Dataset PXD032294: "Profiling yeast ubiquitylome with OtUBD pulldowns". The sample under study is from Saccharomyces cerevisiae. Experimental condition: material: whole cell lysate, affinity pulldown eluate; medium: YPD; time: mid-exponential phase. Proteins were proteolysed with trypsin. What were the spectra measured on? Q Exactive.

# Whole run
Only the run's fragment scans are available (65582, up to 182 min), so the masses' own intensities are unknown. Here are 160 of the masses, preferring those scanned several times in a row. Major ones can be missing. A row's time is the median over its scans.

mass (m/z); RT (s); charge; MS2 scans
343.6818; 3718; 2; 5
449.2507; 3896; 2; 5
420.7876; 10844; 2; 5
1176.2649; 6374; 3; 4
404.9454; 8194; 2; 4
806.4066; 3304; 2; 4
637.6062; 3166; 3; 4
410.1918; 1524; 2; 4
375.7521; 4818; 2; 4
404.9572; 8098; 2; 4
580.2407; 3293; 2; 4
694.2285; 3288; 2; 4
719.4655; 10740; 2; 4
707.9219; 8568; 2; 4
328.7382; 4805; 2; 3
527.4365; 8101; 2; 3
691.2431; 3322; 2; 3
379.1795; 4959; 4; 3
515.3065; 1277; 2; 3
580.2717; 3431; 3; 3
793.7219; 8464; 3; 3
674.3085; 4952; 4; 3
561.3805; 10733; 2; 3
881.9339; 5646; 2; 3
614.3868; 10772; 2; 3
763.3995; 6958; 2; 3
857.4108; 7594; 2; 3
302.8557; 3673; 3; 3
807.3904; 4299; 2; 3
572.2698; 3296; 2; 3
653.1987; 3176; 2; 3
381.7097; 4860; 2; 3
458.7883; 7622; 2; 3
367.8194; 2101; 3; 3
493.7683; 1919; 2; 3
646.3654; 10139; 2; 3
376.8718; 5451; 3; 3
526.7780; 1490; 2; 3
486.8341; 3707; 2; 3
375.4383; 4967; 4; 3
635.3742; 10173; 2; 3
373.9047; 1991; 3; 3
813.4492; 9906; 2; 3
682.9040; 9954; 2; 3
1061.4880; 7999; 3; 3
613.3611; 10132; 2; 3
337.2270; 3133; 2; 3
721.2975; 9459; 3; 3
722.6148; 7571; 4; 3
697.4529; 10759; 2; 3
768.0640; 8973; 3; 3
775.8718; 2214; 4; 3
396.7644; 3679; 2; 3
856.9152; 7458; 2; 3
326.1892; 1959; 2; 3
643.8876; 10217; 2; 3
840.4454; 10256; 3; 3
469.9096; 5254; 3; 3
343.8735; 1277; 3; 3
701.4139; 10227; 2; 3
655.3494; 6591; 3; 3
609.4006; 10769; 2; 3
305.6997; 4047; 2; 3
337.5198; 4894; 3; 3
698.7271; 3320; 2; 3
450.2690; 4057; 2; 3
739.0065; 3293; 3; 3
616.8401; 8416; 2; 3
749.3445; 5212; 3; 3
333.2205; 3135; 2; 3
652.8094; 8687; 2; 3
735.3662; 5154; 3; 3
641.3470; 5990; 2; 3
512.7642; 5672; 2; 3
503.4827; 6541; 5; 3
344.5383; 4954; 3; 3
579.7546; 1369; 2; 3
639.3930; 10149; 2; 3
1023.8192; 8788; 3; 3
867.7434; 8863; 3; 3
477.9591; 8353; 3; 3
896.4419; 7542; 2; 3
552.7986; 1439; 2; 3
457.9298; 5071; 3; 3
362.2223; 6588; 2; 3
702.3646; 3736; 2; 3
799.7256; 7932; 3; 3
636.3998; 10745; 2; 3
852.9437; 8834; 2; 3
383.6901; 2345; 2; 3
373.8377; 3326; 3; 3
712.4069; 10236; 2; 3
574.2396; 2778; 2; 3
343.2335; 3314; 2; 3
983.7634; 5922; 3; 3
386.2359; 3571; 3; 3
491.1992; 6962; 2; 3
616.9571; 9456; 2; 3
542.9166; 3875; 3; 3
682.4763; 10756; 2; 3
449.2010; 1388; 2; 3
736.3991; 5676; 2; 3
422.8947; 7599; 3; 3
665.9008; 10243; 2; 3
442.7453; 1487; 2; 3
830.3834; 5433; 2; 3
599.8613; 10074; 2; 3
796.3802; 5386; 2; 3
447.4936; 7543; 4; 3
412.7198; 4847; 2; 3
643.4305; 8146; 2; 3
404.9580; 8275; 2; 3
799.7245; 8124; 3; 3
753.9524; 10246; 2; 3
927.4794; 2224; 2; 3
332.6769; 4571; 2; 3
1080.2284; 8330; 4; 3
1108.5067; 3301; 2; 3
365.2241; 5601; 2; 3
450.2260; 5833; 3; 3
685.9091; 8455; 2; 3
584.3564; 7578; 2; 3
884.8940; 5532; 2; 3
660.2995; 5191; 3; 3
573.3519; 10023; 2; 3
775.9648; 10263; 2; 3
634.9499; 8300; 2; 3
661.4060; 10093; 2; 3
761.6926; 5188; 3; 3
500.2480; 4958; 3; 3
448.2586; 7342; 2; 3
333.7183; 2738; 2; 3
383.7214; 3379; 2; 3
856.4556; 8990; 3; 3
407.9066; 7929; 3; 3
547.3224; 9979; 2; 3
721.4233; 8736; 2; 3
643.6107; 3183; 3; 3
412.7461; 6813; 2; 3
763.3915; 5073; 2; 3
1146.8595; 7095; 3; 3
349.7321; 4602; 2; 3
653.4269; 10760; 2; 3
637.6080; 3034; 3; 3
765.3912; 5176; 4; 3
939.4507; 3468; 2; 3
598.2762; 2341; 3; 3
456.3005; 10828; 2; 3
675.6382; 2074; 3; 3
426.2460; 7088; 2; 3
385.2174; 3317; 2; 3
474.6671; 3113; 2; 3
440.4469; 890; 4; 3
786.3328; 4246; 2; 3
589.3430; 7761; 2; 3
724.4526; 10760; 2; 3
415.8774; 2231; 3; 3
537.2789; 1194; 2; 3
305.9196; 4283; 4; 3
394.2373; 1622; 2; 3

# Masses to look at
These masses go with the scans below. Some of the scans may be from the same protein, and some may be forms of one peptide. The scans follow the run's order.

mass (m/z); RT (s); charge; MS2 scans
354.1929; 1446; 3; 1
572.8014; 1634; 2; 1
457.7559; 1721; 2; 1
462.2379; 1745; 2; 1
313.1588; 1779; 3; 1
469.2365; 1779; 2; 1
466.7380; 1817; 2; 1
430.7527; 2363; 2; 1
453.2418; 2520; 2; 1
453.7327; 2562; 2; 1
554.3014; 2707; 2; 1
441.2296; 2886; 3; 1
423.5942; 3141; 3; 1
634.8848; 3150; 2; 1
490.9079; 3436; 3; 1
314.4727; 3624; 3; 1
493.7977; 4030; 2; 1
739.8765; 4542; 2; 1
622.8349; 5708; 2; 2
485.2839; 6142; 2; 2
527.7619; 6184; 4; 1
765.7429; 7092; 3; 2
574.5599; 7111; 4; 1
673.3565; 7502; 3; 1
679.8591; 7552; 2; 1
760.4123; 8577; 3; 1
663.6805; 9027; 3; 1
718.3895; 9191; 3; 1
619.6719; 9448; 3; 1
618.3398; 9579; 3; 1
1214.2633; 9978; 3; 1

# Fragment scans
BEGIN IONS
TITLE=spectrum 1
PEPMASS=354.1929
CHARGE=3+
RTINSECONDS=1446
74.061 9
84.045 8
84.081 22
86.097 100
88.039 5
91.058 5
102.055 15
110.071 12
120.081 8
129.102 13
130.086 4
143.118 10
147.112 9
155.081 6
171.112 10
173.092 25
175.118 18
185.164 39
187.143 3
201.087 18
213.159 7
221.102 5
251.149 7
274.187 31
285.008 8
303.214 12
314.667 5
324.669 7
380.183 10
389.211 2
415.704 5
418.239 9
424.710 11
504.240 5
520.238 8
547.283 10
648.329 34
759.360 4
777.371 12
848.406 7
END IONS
Peak identities: y1 at 147.112; y1²⁺ at 74.061; y2 at 303.214; y3 at 418.239; y4 at 547.283; y5 at 648.329; y5²⁺ at 324.669; y6 at 777.371; y7 at 848.406; y7²⁺ at 424.710; b2 at 213.159; y1-H2O at 129.102; y1-NH3 at 130.086; y6-H2O at 759.360; y6-H2O²⁺ at 380.183; y7-H2O²⁺ at 415.704; a2 at 185.164; internal VA-CO at 143.118; internal VA at 171.112; internal AE-CO at 173.092; internal AE at 201.087; immonium E-H2O at 84.045; immonium K-NH3 at 84.081; immonium L/I at 86.097; immonium D at 88.039; immonium E at 102.055
Hits:
1. LVAETEDRK 0.99
Source protein: Heat shock protein homolog SSE1 (SSE1, P32589) (or a close relative)

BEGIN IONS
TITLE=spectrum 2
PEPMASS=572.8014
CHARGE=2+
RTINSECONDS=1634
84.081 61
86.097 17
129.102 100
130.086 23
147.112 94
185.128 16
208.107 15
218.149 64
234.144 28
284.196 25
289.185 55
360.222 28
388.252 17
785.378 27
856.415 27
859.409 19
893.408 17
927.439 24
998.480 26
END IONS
Peak identities: y1 at 147.112; y2 at 218.149; y3 at 289.185; y4 at 360.222; b6 at 785.378; b7 at 856.415; b8 at 927.439; b9 at 998.480; y1-H2O at 129.102; y1-NH3 at 130.086; immonium K-NH3 at 84.081; immonium L/I at 86.097
Hits:
1. QREIEEAAAK 0.90
Source protein: Eukaryotic translation initiation factor 3 subunit A (RPG1, P38249)

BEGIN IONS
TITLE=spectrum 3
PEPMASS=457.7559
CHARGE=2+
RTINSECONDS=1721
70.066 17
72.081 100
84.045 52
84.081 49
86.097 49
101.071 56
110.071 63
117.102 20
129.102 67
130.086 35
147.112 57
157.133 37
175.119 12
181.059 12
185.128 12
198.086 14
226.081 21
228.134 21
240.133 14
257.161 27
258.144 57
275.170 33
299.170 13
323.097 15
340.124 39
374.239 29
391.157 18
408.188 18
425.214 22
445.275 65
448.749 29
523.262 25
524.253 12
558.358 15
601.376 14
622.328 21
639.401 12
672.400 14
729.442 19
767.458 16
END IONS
Peak identities: y1 at 147.112; y2 at 275.170; y3 at 374.239; y4 at 445.275; y5 at 558.358; y6 at 672.400; y1-H2O at 129.102; y1-NH3 at 130.086; y2-H2O at 257.161; y2-NH3 at 258.144; b2-NH3 at 226.081; b3-NH3 at 340.124; b5-H2O at 523.262; b6-H2O at 622.328; a1 at 101.071; prec-H2O²⁺ at 448.749; internal IA-CO at 157.133; internal IA at 185.128; internal NI at 228.134; internal NIA at 299.170; immonium V at 72.081; immonium Q-NH3 at 84.045; immonium K-NH3 at 84.081; immonium L/I at 86.097
Hits:
1. QNNIAVQK 0.99
Source protein: Eukaryotic translation initiation factor 3 subunit C (NIP1, P32497)

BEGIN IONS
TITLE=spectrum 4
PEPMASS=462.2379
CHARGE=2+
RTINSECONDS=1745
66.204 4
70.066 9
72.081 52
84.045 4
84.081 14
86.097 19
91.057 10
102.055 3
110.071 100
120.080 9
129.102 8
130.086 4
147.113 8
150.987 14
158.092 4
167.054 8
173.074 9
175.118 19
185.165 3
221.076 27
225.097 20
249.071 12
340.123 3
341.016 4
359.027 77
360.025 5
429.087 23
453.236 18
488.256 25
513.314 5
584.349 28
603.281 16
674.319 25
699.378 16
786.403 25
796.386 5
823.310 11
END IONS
Peak identities: y1 at 175.118; y4 at 513.314; y5 at 584.349; y6 at 699.378; y7 at 786.403; b2 at 225.097; b3 at 340.123; y1-NH3 at 158.092; prec-H2O²⁺ at 453.236; immonium P at 70.066; immonium Q-NH3 at 84.045; immonium L/I at 86.097; immonium H at 110.071
Hits:
1. HSDAPQLR 0.99
Source protein: Casein kinase I homolog 3 (YCK3, P39962)

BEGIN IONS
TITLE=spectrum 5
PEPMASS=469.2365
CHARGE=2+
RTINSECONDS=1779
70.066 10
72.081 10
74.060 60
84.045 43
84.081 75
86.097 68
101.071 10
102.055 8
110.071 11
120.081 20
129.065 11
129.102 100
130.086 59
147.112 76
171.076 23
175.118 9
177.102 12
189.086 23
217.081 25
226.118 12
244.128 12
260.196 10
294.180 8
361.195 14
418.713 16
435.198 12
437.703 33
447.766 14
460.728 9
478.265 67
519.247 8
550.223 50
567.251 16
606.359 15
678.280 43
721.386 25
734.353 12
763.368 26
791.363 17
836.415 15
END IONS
Peak identities: y1 at 147.112; y2 at 294.180; y4 at 478.265; y5 at 606.359; y6 at 721.386; y6²⁺ at 361.195; y7 at 836.415; y7²⁺ at 418.713; b2 at 217.081; b7 at 791.363; y1-H2O at 129.102; y1-NH3 at 130.086; a1 at 74.060; a2 at 189.086; internal DK at 244.128; immonium P at 70.066; immonium K-NH3 at 84.081; immonium F at 120.081
Hits:
1. TDDKPSFK 0.99
Source protein: Cystathionine beta-synthase (CYS4, P32582)

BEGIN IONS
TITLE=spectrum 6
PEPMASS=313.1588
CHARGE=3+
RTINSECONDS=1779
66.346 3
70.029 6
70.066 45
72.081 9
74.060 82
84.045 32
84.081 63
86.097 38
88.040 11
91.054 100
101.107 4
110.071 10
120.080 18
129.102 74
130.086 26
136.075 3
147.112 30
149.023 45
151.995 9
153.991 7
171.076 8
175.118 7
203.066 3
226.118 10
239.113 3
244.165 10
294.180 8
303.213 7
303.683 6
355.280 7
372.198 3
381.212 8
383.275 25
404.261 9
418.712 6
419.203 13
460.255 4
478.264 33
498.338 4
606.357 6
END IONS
The same neutral mass as scan 5, in a different charge state and at about the same time. The peaks in common include that scan's y1, y2, y4, y5 and y7²⁺.
Peak identities: y1 at 147.112; y1²⁺ at 74.060; y2 at 294.180; y3 at 381.212; y4 at 478.264; y5 at 606.357; y5²⁺ at 303.683; y7²⁺ at 418.712; y1-H2O at 129.102; y1-NH3 at 130.086; y4-H2O at 460.255; immonium P at 70.066; immonium K-NH3 at 84.081; immonium D at 88.040; immonium K at 101.107; immonium F at 120.080
Hits:
1. TDDKPSFK 0.99
Source protein: Cystathionine beta-synthase (CYS4, P32582)

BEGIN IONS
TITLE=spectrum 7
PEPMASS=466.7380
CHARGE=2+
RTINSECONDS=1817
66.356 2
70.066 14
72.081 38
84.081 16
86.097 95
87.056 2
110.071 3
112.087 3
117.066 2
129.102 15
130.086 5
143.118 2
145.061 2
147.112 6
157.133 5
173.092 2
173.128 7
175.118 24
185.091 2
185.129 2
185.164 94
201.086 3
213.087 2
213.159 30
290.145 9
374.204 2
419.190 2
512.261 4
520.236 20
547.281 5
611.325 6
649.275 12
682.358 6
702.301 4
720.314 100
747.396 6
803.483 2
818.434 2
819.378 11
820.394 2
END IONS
Against scan 1, the neutral mass is about 128.10 Da lighter. Recurring here: that scan's b2. Moved by the same mass: scan 1's y2 to 175.118 (y1 here), y3 to 290.145 (y2 here), y4 to 419.190 (y3 here), y5 to 520.236 (y4 here), y6 to 649.275 (y5 here).
Peak identities: y1 at 175.118; y2 at 290.145; y3 at 419.190; y4 at 520.236; y5 at 649.275; y6 at 720.314; y7 at 819.378; b2 at 213.159; y6-H2O at 702.301; a2 at 185.164; internal AE-CO at 173.092; internal AE at 201.086; immonium V at 72.081; immonium L/I at 86.097; immonium R-NH3 at 112.087
Hits:
1. LVAETEDR 0.99
Source protein: Heat shock protein homolog SSE1 (SSE1, P32589) (or a close relative)

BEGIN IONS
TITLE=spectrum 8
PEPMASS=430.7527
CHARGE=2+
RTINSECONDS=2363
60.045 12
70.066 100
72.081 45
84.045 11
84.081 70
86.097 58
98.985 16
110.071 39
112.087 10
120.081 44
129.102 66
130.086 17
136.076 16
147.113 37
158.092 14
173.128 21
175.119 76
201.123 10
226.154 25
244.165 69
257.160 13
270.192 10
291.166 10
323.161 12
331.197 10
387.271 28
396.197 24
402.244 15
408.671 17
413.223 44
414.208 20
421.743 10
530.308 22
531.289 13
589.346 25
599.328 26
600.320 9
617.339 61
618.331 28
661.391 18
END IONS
Peak identities: y1 at 147.113; y2 at 244.165; y3 at 331.197; b2 at 270.192; b4 at 530.308; b5 at 617.339; y1-H2O at 129.102; y1-NH3 at 130.086; y2-H2O at 226.154; b5-H2O at 599.328; a5 at 589.346; prec-H2O²⁺ at 421.743; immonium S at 60.045; immonium P at 70.066; immonium K-NH3 at 84.081; immonium L/I at 86.097; immonium R-NH3 at 112.087; immonium Y at 136.076
Hits:
1. RIPYSPK 0.99
Source protein: Eukaryotic translation initiation factor 3 subunit C (NIP1, P32497)

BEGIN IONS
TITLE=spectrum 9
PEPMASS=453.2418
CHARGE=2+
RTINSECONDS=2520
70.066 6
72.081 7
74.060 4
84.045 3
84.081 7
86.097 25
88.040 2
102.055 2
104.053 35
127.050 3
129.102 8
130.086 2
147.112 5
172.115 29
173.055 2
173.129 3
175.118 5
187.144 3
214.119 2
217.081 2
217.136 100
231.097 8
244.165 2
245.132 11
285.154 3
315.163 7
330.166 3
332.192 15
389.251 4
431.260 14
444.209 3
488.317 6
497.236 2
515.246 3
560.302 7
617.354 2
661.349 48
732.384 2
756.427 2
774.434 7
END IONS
Peak identities: y1 at 147.112; y3 at 332.192; y4 at 431.260; y5 at 560.302; y6 at 661.349; y7 at 774.434; b2 at 245.132; y1-H2O at 129.102; y1-NH3 at 130.086; y3-NH3 at 315.163; y7-H2O at 756.427; a2 at 217.136; internal VN at 214.119; internal TE at 231.097; internal VNA at 285.154; internal TEV at 330.166; internal TEVN at 444.209; immonium V at 72.081; immonium T at 74.060; immonium E-H2O at 84.045; immonium K-NH3 at 84.081; immonium L/I at 86.097; immonium E at 102.055; immonium M at 104.053
Hits:
1. MITEVNAK 0.99
Source protein: Eukaryotic translation initiation factor 3 subunit A (RPG1, P38249)

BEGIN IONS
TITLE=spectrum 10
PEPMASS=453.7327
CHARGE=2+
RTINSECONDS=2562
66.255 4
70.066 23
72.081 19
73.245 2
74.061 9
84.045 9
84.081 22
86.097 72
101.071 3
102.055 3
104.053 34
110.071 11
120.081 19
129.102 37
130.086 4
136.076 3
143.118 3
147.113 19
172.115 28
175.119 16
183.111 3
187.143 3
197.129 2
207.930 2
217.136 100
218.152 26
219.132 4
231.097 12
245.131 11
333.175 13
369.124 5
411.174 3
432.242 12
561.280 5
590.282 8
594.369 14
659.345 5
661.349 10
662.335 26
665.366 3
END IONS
Compared with scan 9, the neutral mass is about 0.98 Da heavier. The peaks in common include scan 9's b2 and y1. Shifted by that mass: that scan's y3 to 333.175, y4 to 432.242, y5 to 561.280, y6 to 662.335.
Peak identities: y1 at 147.113; y2 at 218.152; y3 at 333.175; y4 at 432.242; y5 at 561.280; y6 at 662.335; b2 at 245.131; y1-H2O at 129.102; y1-NH3 at 130.086; a2 at 217.136; internal TE at 231.097; immonium V at 72.081; immonium T at 74.061; immonium E-H2O at 84.045; immonium K-NH3 at 84.081; immonium L/I at 86.097; immonium E at 102.055; immonium M at 104.053
Hits:
1. MITEVN(+0.98)AK 0.95
Source protein: Eukaryotic translation initiation factor 3 subunit A (RPG1, P38249)

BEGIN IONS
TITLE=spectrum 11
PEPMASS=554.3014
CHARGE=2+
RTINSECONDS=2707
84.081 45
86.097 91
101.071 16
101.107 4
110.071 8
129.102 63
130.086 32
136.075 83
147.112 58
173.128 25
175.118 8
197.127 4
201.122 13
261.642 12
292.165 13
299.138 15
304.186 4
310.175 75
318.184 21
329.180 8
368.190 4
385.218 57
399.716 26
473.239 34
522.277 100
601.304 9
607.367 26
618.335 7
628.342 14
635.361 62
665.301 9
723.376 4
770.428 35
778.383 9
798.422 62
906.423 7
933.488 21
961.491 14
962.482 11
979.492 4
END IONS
Peak identities: y1 at 147.112; y2 at 310.175; y3 at 473.239; y5 at 723.376; b3 at 385.218; b4 at 522.277; b4²⁺ at 261.642; b5 at 635.361; b5²⁺ at 318.184; b6 at 798.422; b6²⁺ at 399.716; b7 at 961.491; y1-H2O at 129.102; y1-NH3 at 130.086; y2-H2O at 292.165; y7-H2O at 933.488; b3-NH3 at 368.190; b5-NH3 at 618.335; a5 at 607.367; a6 at 770.428; immonium K-NH3 at 84.081; immonium L/I at 86.097; immonium K at 101.107; immonium H at 110.071; immonium Y at 136.075
Hits:
1. RLDHIYYK 0.99
Source protein: Eukaryotic translation initiation factor 3 subunit C (NIP1, P32497)

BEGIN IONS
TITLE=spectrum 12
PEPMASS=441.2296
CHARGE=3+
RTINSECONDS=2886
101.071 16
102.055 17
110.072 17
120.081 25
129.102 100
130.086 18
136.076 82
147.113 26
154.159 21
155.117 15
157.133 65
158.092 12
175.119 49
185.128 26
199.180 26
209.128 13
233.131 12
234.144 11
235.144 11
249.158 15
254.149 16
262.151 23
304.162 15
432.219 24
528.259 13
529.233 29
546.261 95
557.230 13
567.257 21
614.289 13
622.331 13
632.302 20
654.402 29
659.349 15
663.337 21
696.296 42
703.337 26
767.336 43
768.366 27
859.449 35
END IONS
Peak identities: y1 at 175.119; y2 at 304.162; y3 at 432.219; y4 at 546.261; y5 at 659.349; b5 at 663.337; y1-NH3 at 158.092; y4-H2O at 528.259; y4-NH3 at 529.233; immonium Q at 101.071; immonium E at 102.055; immonium Y at 136.076
Hits:
1. YKEELINQER 0.98
Source protein: Bud site selection protein 27 (BUD27, P43573)

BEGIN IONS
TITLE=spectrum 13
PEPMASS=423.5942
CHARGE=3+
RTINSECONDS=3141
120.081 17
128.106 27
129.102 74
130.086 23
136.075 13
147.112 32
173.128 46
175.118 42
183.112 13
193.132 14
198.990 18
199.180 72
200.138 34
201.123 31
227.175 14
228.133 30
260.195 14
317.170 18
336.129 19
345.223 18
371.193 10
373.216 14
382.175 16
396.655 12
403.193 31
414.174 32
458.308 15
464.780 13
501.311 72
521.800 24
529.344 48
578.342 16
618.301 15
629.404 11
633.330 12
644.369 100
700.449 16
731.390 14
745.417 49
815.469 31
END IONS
Peak identities: y1 at 147.112; y4 at 501.311; y5 at 629.404; y6 at 700.449; y7 at 815.469; y8²⁺ at 464.780; y9²⁺ at 521.800; y10²⁺ at 578.342; b2 at 227.175; y1-H2O at 129.102; y1-NH3 at 130.086; a2 at 199.180
Hits:
1. LLNLDAKPTRK 0.99
Source protein: Eukaryotic translation initiation factor 3 subunit A (RPG1, P38249)

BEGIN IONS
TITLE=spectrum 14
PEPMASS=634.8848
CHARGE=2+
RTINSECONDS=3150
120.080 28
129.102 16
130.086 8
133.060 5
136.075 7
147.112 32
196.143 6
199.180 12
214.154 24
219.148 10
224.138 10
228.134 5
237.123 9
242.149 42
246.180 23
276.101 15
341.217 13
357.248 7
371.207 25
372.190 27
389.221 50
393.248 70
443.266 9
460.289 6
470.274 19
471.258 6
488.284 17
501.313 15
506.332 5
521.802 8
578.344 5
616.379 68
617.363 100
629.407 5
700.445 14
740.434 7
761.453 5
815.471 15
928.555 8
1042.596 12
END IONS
Same neutral mass as scan 13, at another charge and at about the same time. Recurring here: scan 13's y1, y4, y5, y6, y7, y9²⁺ and y10²⁺.
Peak identities: y1 at 147.112; y4 at 501.313; y5 at 629.407; y6 at 700.445; y7 at 815.471; y8 at 928.555; y9 at 1042.596; y9²⁺ at 521.802; y10²⁺ at 578.344; b3 at 341.217; y1-H2O at 129.102; y1-NH3 at 130.086; a2 at 199.180
Hits:
1. LLNLDAKPTRK 0.99
Source protein: Eukaryotic translation initiation factor 3 subunit A (RPG1, P38249)

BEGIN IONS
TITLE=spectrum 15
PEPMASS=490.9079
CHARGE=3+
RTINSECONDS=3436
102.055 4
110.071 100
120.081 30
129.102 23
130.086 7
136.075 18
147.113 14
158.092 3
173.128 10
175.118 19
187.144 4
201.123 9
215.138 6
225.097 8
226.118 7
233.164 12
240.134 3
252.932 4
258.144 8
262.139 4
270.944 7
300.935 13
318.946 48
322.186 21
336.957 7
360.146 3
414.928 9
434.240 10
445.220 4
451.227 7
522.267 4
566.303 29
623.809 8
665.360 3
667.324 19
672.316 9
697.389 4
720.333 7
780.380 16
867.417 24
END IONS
Peak identities: y1 at 175.118; y2 at 322.186; y3 at 451.227; y3²⁺ at 226.118; y10²⁺ at 623.809; y11²⁺ at 667.324; y11³⁺ at 445.220; b2 at 225.097; y1-NH3 at 158.092; y8-NH3²⁺ at 522.267; immonium E at 102.055; immonium H at 110.071; immonium F at 120.081
Hits:
1. HSDAPQLRDEFR 0.99
Source protein: Casein kinase I homolog 3 (YCK3, P39962)

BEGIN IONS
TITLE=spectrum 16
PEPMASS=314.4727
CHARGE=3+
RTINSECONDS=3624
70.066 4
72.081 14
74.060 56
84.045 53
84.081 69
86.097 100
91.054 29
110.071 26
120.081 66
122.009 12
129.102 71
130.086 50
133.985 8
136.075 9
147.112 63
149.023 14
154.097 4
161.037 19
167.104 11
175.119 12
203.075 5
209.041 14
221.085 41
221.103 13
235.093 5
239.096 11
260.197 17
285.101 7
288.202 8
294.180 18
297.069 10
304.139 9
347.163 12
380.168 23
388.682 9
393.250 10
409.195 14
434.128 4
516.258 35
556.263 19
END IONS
Peak identities: y1 at 147.112; y1²⁺ at 74.060; y2 at 260.197; y3 at 409.195; y4 at 556.263; y5²⁺ at 347.163; y1-H2O at 129.102; y1-NH3 at 130.086; internal M(+15.99)H at 285.101; immonium K-NH3 at 84.081; immonium L/I at 86.097; immonium H at 110.071; immonium F at 120.081
Hits:
1. TM(+15.99)HFC(+45.99)LK 0.99
Source protein: Eukaryotic translation initiation factor 3 subunit A (RPG1, P38249)

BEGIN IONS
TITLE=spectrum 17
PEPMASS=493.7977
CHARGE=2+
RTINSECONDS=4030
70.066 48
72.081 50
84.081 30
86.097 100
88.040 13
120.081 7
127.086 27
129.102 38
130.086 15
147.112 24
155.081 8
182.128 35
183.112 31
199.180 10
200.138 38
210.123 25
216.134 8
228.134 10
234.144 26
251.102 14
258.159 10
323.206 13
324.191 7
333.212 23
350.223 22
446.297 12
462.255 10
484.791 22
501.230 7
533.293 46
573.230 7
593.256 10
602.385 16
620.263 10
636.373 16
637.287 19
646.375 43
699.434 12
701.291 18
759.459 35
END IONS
Peak identities: y1 at 147.112; y2 at 234.144; y3 at 333.212; y4 at 462.255; y5 at 533.293; y6 at 646.375; y7 at 759.459; b2 at 228.134; y1-H2O at 129.102; y1-NH3 at 130.086; y2-H2O at 216.134; b2-H2O at 210.123; b3-H2O at 323.206; b3-NH3 at 324.191; b6-H2O at 636.373; a2 at 200.138; prec-H2O²⁺ at 484.791; immonium V at 72.081; immonium K-NH3 at 84.081; immonium L/I at 86.097
Hits:
1. QVIIAEVSK 0.99
Source protein: Eukaryotic translation initiation factor 3 subunit A (RPG1, P38249)

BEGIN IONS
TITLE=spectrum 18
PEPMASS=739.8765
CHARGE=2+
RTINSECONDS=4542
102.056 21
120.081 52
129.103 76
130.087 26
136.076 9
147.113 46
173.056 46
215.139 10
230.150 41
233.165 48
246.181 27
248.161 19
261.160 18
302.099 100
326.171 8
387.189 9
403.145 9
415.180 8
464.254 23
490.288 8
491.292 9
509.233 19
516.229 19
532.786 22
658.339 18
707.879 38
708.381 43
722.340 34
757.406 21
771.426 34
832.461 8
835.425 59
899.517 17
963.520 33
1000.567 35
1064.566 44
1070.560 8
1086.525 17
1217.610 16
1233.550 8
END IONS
Peak identities: y1 at 147.113; y2 at 246.181; y4 at 464.254; y6 at 722.340; y7 at 835.425; y8 at 963.520; y9 at 1064.566; y9²⁺ at 532.786; b2 at 173.056; b3 at 302.099; b4 at 415.180; b5 at 516.229; b7 at 757.406; b10 at 1086.525; b11 at 1233.550; y1-H2O at 129.103; y1-NH3 at 130.087; y6-CH4SO at 658.339; y7-CH4SO at 771.426; y8-CH4SO at 899.517; y9-CH4SO at 1000.567; a4 at 387.189; prec-CH4SO²⁺ at 707.879; internal IT at 215.139; internal TK at 230.150; immonium E at 102.056; prec-CH4SO²⁺+i at 708.381
Hits:
1. GDEITKLEEAM(+15.99)VK 0.99
Source protein: Eukaryotic translation initiation factor 3 subunit C (NIP1, P32497)

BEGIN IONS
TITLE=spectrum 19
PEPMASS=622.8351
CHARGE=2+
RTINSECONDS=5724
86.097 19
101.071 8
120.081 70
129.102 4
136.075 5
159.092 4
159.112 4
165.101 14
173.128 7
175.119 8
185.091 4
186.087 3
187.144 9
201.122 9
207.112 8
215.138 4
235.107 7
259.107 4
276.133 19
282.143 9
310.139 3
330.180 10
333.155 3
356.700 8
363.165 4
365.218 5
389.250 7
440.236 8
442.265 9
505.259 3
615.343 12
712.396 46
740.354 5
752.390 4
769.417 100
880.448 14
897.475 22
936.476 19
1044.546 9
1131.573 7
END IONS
Peak identities: y1 at 175.119; y3 at 389.250; y5 at 615.343; y6 at 712.396; y6²⁺ at 356.700; y7 at 769.417; y8 at 897.475; y9 at 1044.546; y10 at 1131.573; b2 at 201.122; y7-NH3 at 752.390; y8-NH3 at 880.448; y8-H2O²⁺ at 440.236; b3-H2O at 330.180; a2 at 173.128; internal QG at 186.087; internal TL-CO at 187.144; internal SF-CO at 207.112; internal TL at 215.138; internal SF at 235.107; internal FQ at 276.133; internal FQG at 333.155; internal SFQ at 363.165; immonium L/I at 86.097; immonium Q at 101.071; immonium F at 120.081
Hits:
1. LSFQGPPETLR 0.99
Source protein: Eukaryotic translation initiation factor 3 subunit C (NIP1, P32497)

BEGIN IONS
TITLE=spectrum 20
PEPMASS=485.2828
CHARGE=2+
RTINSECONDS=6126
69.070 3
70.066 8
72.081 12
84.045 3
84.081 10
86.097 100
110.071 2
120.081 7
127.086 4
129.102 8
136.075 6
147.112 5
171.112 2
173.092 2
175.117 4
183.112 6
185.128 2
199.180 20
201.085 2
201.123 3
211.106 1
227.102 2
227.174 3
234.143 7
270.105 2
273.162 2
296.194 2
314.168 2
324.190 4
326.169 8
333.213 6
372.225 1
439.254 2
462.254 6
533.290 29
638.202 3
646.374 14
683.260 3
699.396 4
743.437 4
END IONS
Compared with scan 17, this peptide measures about 17.03 Da lighter. Shared peaks include scan 17's y1, y2, y3, y4, y5 and y6. Shifted by that mass: scan 17's b2 to 211.106.
Peak identities: y1 at 147.112; y2 at 234.143; y3 at 333.213; y4 at 462.254; y5 at 533.290; y6 at 646.374; b2 at 211.106; b3 at 324.190; y1-H2O at 129.102; a1 at 84.045; a2 at 183.112; a3 at 296.194; internal AE-CO at 173.092; internal IA at 185.128; internal II-CO at 199.180; internal AE at 201.085; internal II at 227.174; internal IAE at 314.168; immonium V at 72.081; immonium K-NH3 at 84.081; immonium L/I at 86.097
Hits:
1. (-17.03)-QVIIAEVSK 0.99
Source protein: Eukaryotic translation initiation factor 3 subunit A (RPG1, P38249)

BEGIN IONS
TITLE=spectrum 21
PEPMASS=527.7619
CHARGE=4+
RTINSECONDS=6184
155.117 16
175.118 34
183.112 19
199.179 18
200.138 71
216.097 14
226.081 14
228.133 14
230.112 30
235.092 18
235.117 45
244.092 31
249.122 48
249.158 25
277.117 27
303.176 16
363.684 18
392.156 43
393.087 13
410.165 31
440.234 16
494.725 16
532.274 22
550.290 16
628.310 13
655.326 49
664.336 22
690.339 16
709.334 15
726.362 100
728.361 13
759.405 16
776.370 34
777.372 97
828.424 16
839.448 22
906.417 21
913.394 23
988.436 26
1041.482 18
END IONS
Peak identities: y1 at 175.118; y4 at 532.274; y7 at 913.394; y8 at 1041.482; y10²⁺ at 628.310; y12²⁺ at 728.361; b2 at 230.112; y11-NH3²⁺ at 655.326
Hits:
1. TQLYFEATLKDEHDLER 0.90
Source protein: Eukaryotic translation initiation factor 3 subunit C (NIP1, P32497)
Likely co-fragmented peptide: NLPHTTLVNEC(+45.99)IAQSHQR (4+), giving b2 at 228.133; y2 at 303.176; y3 at 440.234; b6 at 664.336; y6 at 726.362; y7 at 839.448; y8 at 988.436

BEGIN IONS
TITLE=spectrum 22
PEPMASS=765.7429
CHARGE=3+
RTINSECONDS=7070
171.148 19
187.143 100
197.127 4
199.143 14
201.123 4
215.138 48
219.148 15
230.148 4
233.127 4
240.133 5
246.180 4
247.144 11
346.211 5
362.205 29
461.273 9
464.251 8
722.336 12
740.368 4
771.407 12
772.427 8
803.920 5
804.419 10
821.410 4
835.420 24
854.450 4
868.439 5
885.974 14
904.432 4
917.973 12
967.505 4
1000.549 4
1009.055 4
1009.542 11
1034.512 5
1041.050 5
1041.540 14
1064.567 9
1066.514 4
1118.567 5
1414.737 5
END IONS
Compared with scan 18, this peptide measures about 816.47 Da heavier. Shared peaks include scan 18's y2, y4, y6, y7 and y9. Moved by the same mass: scan 18's b3 to 1118.567 (b10 here).
Peak identities: y2 at 246.180; y4 at 464.251; y6 at 722.336; y7 at 835.420; y9 at 1064.567; y14²⁺ at 803.920; y15²⁺ at 868.439; y16²⁺ at 917.973; y17²⁺ at 967.505; y18²⁺ at 1041.050; b2 at 215.138; b3 at 362.205; b4 at 461.273; b10 at 1118.567; y13-CH4SO at 1414.737; y16-CH4SO²⁺ at 885.974; b2-H2O at 197.127; a2 at 187.143; internal VV-CO at 171.148; internal VV at 199.143; internal FV-CO at 219.148; internal TK at 230.148; internal FV at 247.144; internal FVV at 346.211; y14²⁺+i at 804.419
Hits:
1. TIFVVEKGDEITKLEEAM(+15.99)VK 0.99
Source protein: Eukaryotic translation initiation factor 3 subunit C (NIP1, P32497)

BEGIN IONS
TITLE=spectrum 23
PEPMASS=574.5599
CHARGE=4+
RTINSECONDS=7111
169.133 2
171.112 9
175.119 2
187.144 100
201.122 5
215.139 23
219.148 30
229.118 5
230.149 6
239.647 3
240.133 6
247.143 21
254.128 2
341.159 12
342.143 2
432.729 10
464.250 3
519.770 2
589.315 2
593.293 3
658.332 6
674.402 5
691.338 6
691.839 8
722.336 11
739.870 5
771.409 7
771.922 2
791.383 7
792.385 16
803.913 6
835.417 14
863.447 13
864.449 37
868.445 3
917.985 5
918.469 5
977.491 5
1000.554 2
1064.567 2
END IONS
Same neutral mass as scan 22, in a different charge state. Shared peaks include that scan's b2, y4, y6, y7, y9, y14²⁺, y15²⁺ and y16²⁺.
Peak identities: y4 at 464.250; y5 at 593.293; y6 at 722.336; y7 at 835.417; y9 at 1064.567; y13²⁺ at 739.870; y14²⁺ at 803.913; y15²⁺ at 868.445; y16²⁺ at 917.985; b2 at 215.139; y14-CH4SO²⁺ at 771.922; b12-NH3²⁺ at 658.332; a2 at 187.144; internal VE-CO at 201.122; internal FV-CO at 219.148; internal VE at 229.118; internal TK at 230.149; internal FV at 247.143
Hits:
1. TIFVVEKGDEITKLEEAM(+15.99)VK 0.99
Source protein: Eukaryotic translation initiation factor 3 subunit C (NIP1, P32497)

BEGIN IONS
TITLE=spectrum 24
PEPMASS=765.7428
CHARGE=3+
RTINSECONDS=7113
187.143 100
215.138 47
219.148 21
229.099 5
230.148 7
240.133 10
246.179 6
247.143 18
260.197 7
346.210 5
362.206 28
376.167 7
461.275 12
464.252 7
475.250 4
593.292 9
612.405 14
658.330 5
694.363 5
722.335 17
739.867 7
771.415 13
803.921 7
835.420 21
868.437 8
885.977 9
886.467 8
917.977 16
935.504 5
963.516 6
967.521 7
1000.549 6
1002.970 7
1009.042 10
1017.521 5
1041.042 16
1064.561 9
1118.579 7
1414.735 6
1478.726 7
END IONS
The same precursor as scan 22. Shared peaks include that scan's y6, y7, y9, y14²⁺, y15²⁺, y16²⁺, y17²⁺ and y18²⁺.
Peak identities: y2 at 246.179; y4 at 464.252; y5 at 593.292; y6 at 722.335; y7 at 835.420; y8 at 963.516; y9 at 1064.561; y13 at 1478.726; y13²⁺ at 739.867; y14²⁺ at 803.921; y15²⁺ at 868.437; y16²⁺ at 917.977; y17²⁺ at 967.521; y18²⁺ at 1041.042; y18³⁺ at 694.363; b2 at 215.138; b3 at 362.206; b4 at 461.275; b10 at 1118.579; y13-CH4SO at 1414.735; y16-CH4SO²⁺ at 885.977; y17-CH4SO²⁺ at 935.504; y18-CH4SO²⁺ at 1009.042; b12-NH3²⁺ at 658.330; a2 at 187.143; internal FV-CO at 219.148; internal TK at 230.148; internal FV at 247.143; internal FVV at 346.210; internal FVVE at 475.250
Hits:
1. TIFVVEKGDEITKLEEAM(+15.99)VK 0.99
Source protein: Eukaryotic translation initiation factor 3 subunit C (NIP1, P32497)

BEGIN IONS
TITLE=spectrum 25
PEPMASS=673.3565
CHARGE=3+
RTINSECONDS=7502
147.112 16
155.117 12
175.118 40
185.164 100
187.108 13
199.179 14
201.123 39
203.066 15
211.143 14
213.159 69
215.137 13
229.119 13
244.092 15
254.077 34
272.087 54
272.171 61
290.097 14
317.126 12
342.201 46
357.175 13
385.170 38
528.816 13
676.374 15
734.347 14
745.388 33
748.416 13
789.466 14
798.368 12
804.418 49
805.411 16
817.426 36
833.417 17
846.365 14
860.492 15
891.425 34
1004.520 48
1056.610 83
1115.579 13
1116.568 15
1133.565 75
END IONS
Peak identities: y1 at 175.118; y2 at 272.171; y5 at 676.374; y6 at 789.466; y7 at 860.492; y9 at 1056.610; y9²⁺ at 528.816; b2 at 203.066; b3 at 290.097; b3-H2O at 272.087; b4-H2O at 385.170; internal MAN at 317.126
Hits:
1. DSSIIMANEPVAIKFEPR as its M+1 isotope 0.90
Source protein: Casein kinase I homolog 3 (YCK3, P39962)

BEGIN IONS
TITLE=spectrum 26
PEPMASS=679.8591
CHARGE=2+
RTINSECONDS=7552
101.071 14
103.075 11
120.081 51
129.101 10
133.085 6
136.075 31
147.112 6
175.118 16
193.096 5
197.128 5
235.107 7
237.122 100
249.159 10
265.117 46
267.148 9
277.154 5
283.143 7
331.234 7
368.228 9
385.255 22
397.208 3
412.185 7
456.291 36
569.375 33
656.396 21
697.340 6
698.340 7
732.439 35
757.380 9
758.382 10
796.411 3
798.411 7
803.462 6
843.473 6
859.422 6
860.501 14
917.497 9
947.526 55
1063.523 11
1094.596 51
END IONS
Peak identities: y1 at 175.118; y3 at 385.255; y4 at 456.291; y5 at 569.375; y6 at 732.439; y7 at 860.501; y8 at 947.526; y9 at 1094.596; b2 at 265.117; b3 at 412.185; y3-NH3 at 368.228; y7-NH3 at 843.473; a2 at 237.122; internal FS at 235.107; internal YI-CO at 249.159; internal YI at 277.154; immonium Q at 101.071; immonium F at 120.081; immonium Y at 136.075
Hits:
1. TYFSQYIAPLR 0.99
Source protein: Eukaryotic translation initiation factor 3 subunit A (RPG1, P38249)

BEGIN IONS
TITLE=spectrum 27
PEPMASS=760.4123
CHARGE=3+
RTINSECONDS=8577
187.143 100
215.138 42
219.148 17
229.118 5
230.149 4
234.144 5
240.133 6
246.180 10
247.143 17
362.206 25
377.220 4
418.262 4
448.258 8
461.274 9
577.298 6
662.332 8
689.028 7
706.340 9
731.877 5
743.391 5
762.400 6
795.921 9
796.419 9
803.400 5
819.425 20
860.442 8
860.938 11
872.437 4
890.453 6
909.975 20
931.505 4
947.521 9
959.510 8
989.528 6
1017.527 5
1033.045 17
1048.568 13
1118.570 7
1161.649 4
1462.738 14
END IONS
Compared with scan 24, the neutral mass is about 15.99 Da lighter. Shared peaks include that scan's b2, b3, b4, b10 and y2. Moved by the same mass: scan 24's y4 to 448.258, y5 to 577.298, y6 to 706.340, y7 to 819.425, y8 to 947.521.
Peak identities: y2 at 246.180; y3 at 377.220; y4 at 448.258; y5 at 577.298; y6 at 706.340; y7 at 819.425; y8 at 947.521; y9 at 1048.568; y10 at 1161.649; y13 at 1462.738; y13²⁺ at 731.877; y14²⁺ at 795.921; y15²⁺ at 860.442; y16²⁺ at 909.975; y17²⁺ at 959.510; y18²⁺ at 1033.045; y18³⁺ at 689.028; b2 at 215.138; b3 at 362.206; b4 at 461.274; b9 at 989.528; b10 at 1118.570; b18²⁺ at 1017.527; a2 at 187.143; internal FV-CO at 219.148; internal VE at 229.118; internal TK at 230.149; internal FV at 247.143; y14²⁺+i at 796.419; y15²⁺+i at 860.938
Hits:
1. TIFVVEKGDEITKLEEAMVK 0.99
Source protein: Eukaryotic translation initiation factor 3 subunit C (NIP1, P32497)

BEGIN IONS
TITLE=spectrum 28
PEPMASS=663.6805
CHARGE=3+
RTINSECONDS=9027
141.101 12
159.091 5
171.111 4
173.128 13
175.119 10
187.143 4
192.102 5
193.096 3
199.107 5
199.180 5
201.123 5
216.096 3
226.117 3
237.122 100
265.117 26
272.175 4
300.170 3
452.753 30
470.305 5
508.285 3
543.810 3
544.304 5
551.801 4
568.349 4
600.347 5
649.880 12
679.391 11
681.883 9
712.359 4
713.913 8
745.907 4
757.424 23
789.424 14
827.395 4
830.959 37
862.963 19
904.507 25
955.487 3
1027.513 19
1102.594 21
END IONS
Peak identities: y1 at 175.119; y8²⁺ at 508.285; y9²⁺ at 543.810; y10²⁺ at 600.347; y11²⁺ at 681.883; y12²⁺ at 745.907; y13²⁺ at 789.424; y14²⁺ at 862.963; b2 at 265.117; y4-CH4SO at 470.305; y10-CH4SO²⁺ at 568.349; y11-CH4SO²⁺ at 649.880; y12-CH4SO²⁺ at 713.913; y13-CH4SO²⁺ at 757.424; y14-CH4SO²⁺ at 830.959; a2 at 237.122
Hits:
1. TYFSQYIAPLRDVIM(+15.99)R 0.99
Source protein: Eukaryotic translation initiation factor 3 subunit A (RPG1, P38249)

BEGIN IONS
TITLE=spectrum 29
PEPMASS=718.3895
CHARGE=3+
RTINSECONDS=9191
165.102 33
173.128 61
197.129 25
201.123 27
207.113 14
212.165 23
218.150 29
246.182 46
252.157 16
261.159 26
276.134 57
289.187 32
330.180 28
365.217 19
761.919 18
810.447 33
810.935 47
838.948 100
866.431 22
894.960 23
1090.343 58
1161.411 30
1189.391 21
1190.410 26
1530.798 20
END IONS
Peak identities: y2 at 218.150; y3 at 289.187; y13²⁺ at 761.919; y14²⁺ at 810.447; y15²⁺ at 838.948; b2 at 201.123; b3-H2O at 330.180; a2 at 173.128
Hits:
1. LSFQGPPETLRDYVLFAAK as its M+1 isotope 0.90
Source protein: Eukaryotic translation initiation factor 3 subunit C (NIP1, P32497)

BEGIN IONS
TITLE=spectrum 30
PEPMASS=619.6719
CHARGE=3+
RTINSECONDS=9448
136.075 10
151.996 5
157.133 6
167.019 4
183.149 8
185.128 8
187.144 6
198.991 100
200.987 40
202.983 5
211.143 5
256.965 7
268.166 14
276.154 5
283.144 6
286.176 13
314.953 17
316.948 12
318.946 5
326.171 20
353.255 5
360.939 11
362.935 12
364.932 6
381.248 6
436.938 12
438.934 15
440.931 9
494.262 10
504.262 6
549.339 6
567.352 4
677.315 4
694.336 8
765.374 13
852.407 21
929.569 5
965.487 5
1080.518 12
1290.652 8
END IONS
Peak identities: y2 at 276.154; y4 at 504.262; y5 at 694.336; y6 at 765.374; y7 at 852.407; y8 at 965.487; y9 at 1080.518; y11 at 1290.652; b2 at 185.128; b3 at 286.176; b6 at 567.352; y5-NH3 at 677.315; b3-H2O at 268.166; b4-H2O at 381.248; b6-H2O at 549.339; a2 at 157.133; internal PLD at 326.171; internal PAPLD at 494.262
Hits:
1. LATLPAPLDLSAW(+3.99)DIEK 0.90
Source protein: Eukaryotic translation initiation factor 3 subunit A (RPG1, P38249)

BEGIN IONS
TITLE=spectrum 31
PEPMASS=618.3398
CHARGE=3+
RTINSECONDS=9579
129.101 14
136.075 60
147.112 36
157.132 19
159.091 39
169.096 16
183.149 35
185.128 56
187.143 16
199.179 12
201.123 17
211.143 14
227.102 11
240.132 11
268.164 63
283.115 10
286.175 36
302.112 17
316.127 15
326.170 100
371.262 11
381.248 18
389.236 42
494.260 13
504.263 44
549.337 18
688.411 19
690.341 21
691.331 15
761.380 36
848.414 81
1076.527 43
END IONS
Compared with scan 30, this peptide measures about 4.00 Da lighter. The peaks in common include that scan's b2, b3 and y4. Shifted by that mass: that scan's y5 to 690.341, y6 to 761.380, y7 to 848.414, y9 to 1076.527.
Peak identities: y1 at 147.112; y3 at 389.236; y4 at 504.263; y5 at 690.341; y6 at 761.380; y7 at 848.414; y9 at 1076.527; b2 at 185.128; b3 at 286.175; y1-H2O at 129.101; b3-H2O at 268.164; b4-H2O at 381.248; b6-H2O at 549.337; a2 at 157.132; internal PA at 169.096; internal LP-CO at 183.149; internal LS at 201.123; internal LP at 211.143; internal WD at 302.112; internal PLD at 326.170; internal PAPLD at 494.260; immonium W at 159.091
Hits:
1. LATLPAPLDLSAWDIEK 0.99
Source protein: Eukaryotic translation initiation factor 3 subunit A (RPG1, P38249)

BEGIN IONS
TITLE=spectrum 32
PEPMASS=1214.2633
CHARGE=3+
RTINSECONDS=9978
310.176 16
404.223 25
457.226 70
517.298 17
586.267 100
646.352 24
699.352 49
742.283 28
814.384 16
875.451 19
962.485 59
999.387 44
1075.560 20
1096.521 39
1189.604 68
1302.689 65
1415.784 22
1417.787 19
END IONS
Peak identities: y3 at 404.223; y4 at 517.298; y5 at 646.352; y7 at 875.451; y8 at 962.485; y9 at 1075.560; y10 at 1189.604; y11 at 1302.689; y12 at 1415.784; b4 at 457.226; b5 at 586.267; b6 at 699.352; b7 at 814.384; b3-H2O at 310.176; b10-H2O at 1096.521
Hits:
1. (+42.01)-ATLEELDAQTLPGDDELDQEILNLSTQELQTR 0.90
Source protein: 26S proteasome regulatory subunit 6A (RPT5, P33297)

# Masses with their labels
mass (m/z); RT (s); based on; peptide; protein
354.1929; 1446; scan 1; LVAETEDRK; SSE1 (or a close relative)
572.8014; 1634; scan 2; QREIEEAAAK; RPG1
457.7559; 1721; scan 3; QNNIAVQK; NIP1
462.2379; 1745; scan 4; HSDAPQLR; YCK3
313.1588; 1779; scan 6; TDDKPSFK; CYS4
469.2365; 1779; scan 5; TDDKPSFK; CYS4
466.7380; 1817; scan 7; LVAETEDR; SSE1 (or a close relative)
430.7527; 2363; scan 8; RIPYSPK; NIP1
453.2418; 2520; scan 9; MITEVNAK; RPG1
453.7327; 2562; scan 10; MITEVN(+0.98)AK; RPG1
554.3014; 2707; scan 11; RLDHIYYK; NIP1
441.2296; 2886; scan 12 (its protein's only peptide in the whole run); YKEELINQER; BUD27 (rests on one peptide)
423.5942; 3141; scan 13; LLNLDAKPTRK; RPG1
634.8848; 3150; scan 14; LLNLDAKPTRK; RPG1
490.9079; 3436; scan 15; HSDAPQLRDEFR; YCK3
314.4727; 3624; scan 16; TM(+15.99)HFC(+45.99)LK; RPG1
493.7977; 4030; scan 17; QVIIAEVSK; RPG1
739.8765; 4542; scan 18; GDEITKLEEAM(+15.99)VK; NIP1
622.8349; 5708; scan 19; LSFQGPPETLR; NIP1
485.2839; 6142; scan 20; (-17.03)-QVIIAEVSK; RPG1
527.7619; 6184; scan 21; TQLYFEATLKDEHDLER; NIP1
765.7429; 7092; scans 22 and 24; TIFVVEKGDEITKLEEAM(+15.99)VK; NIP1
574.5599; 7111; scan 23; TIFVVEKGDEITKLEEAM(+15.99)VK; NIP1
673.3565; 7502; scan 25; DSSIIMANEPVAIKFEPR as its M+1 isotope; YCK3
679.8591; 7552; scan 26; TYFSQYIAPLR; RPG1
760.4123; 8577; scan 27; TIFVVEKGDEITKLEEAMVK; NIP1
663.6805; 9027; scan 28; TYFSQYIAPLRDVIM(+15.99)R; RPG1
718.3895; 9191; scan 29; LSFQGPPETLRDYVLFAAK as its M+1 isotope; NIP1
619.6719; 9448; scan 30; LATLPAPLDLSAW(+3.99)DIEK; RPG1
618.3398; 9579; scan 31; LATLPAPLDLSAWDIEK; RPG1
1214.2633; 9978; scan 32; (+42.01)-ATLEELDAQTLPGDDELDQEILNLSTQELQTR; RPT5

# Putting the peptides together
- Scans 1 and 7: 2 peptides of Heat shock protein homolog SSE1 (SSE1, P32589). These scans cover residues 563-571 of its 693 residues. Each could also come from a close relative.
- Scans 2, 9, 10, 13, 14, 16, 17, 20, 26, 28, 30 and 31: 8 peptides of Eukaryotic translation initiation factor 3 subunit A (RPG1, P38249). These scans cover residues 186-192, 354-364, 415-430, 451-467, 672-679, 699-707 and 857-866 of its 964 residues.
- Scans 3, 8, 11, 18, 19, 21, 22, 23, 24, 27 and 29: 8 peptides of Eukaryotic translation initiation factor 3 subunit C (NIP1, P32497). These scans cover residues 411-427, 436-443, 493-500, 644-650, 662-680 and 774-793 of its 812 residues.
- Scans 4, 15 and 25: 3 peptides of Casein kinase I homolog 3 (YCK3, P39962). These scans cover residues 47-76 of its 524 residues.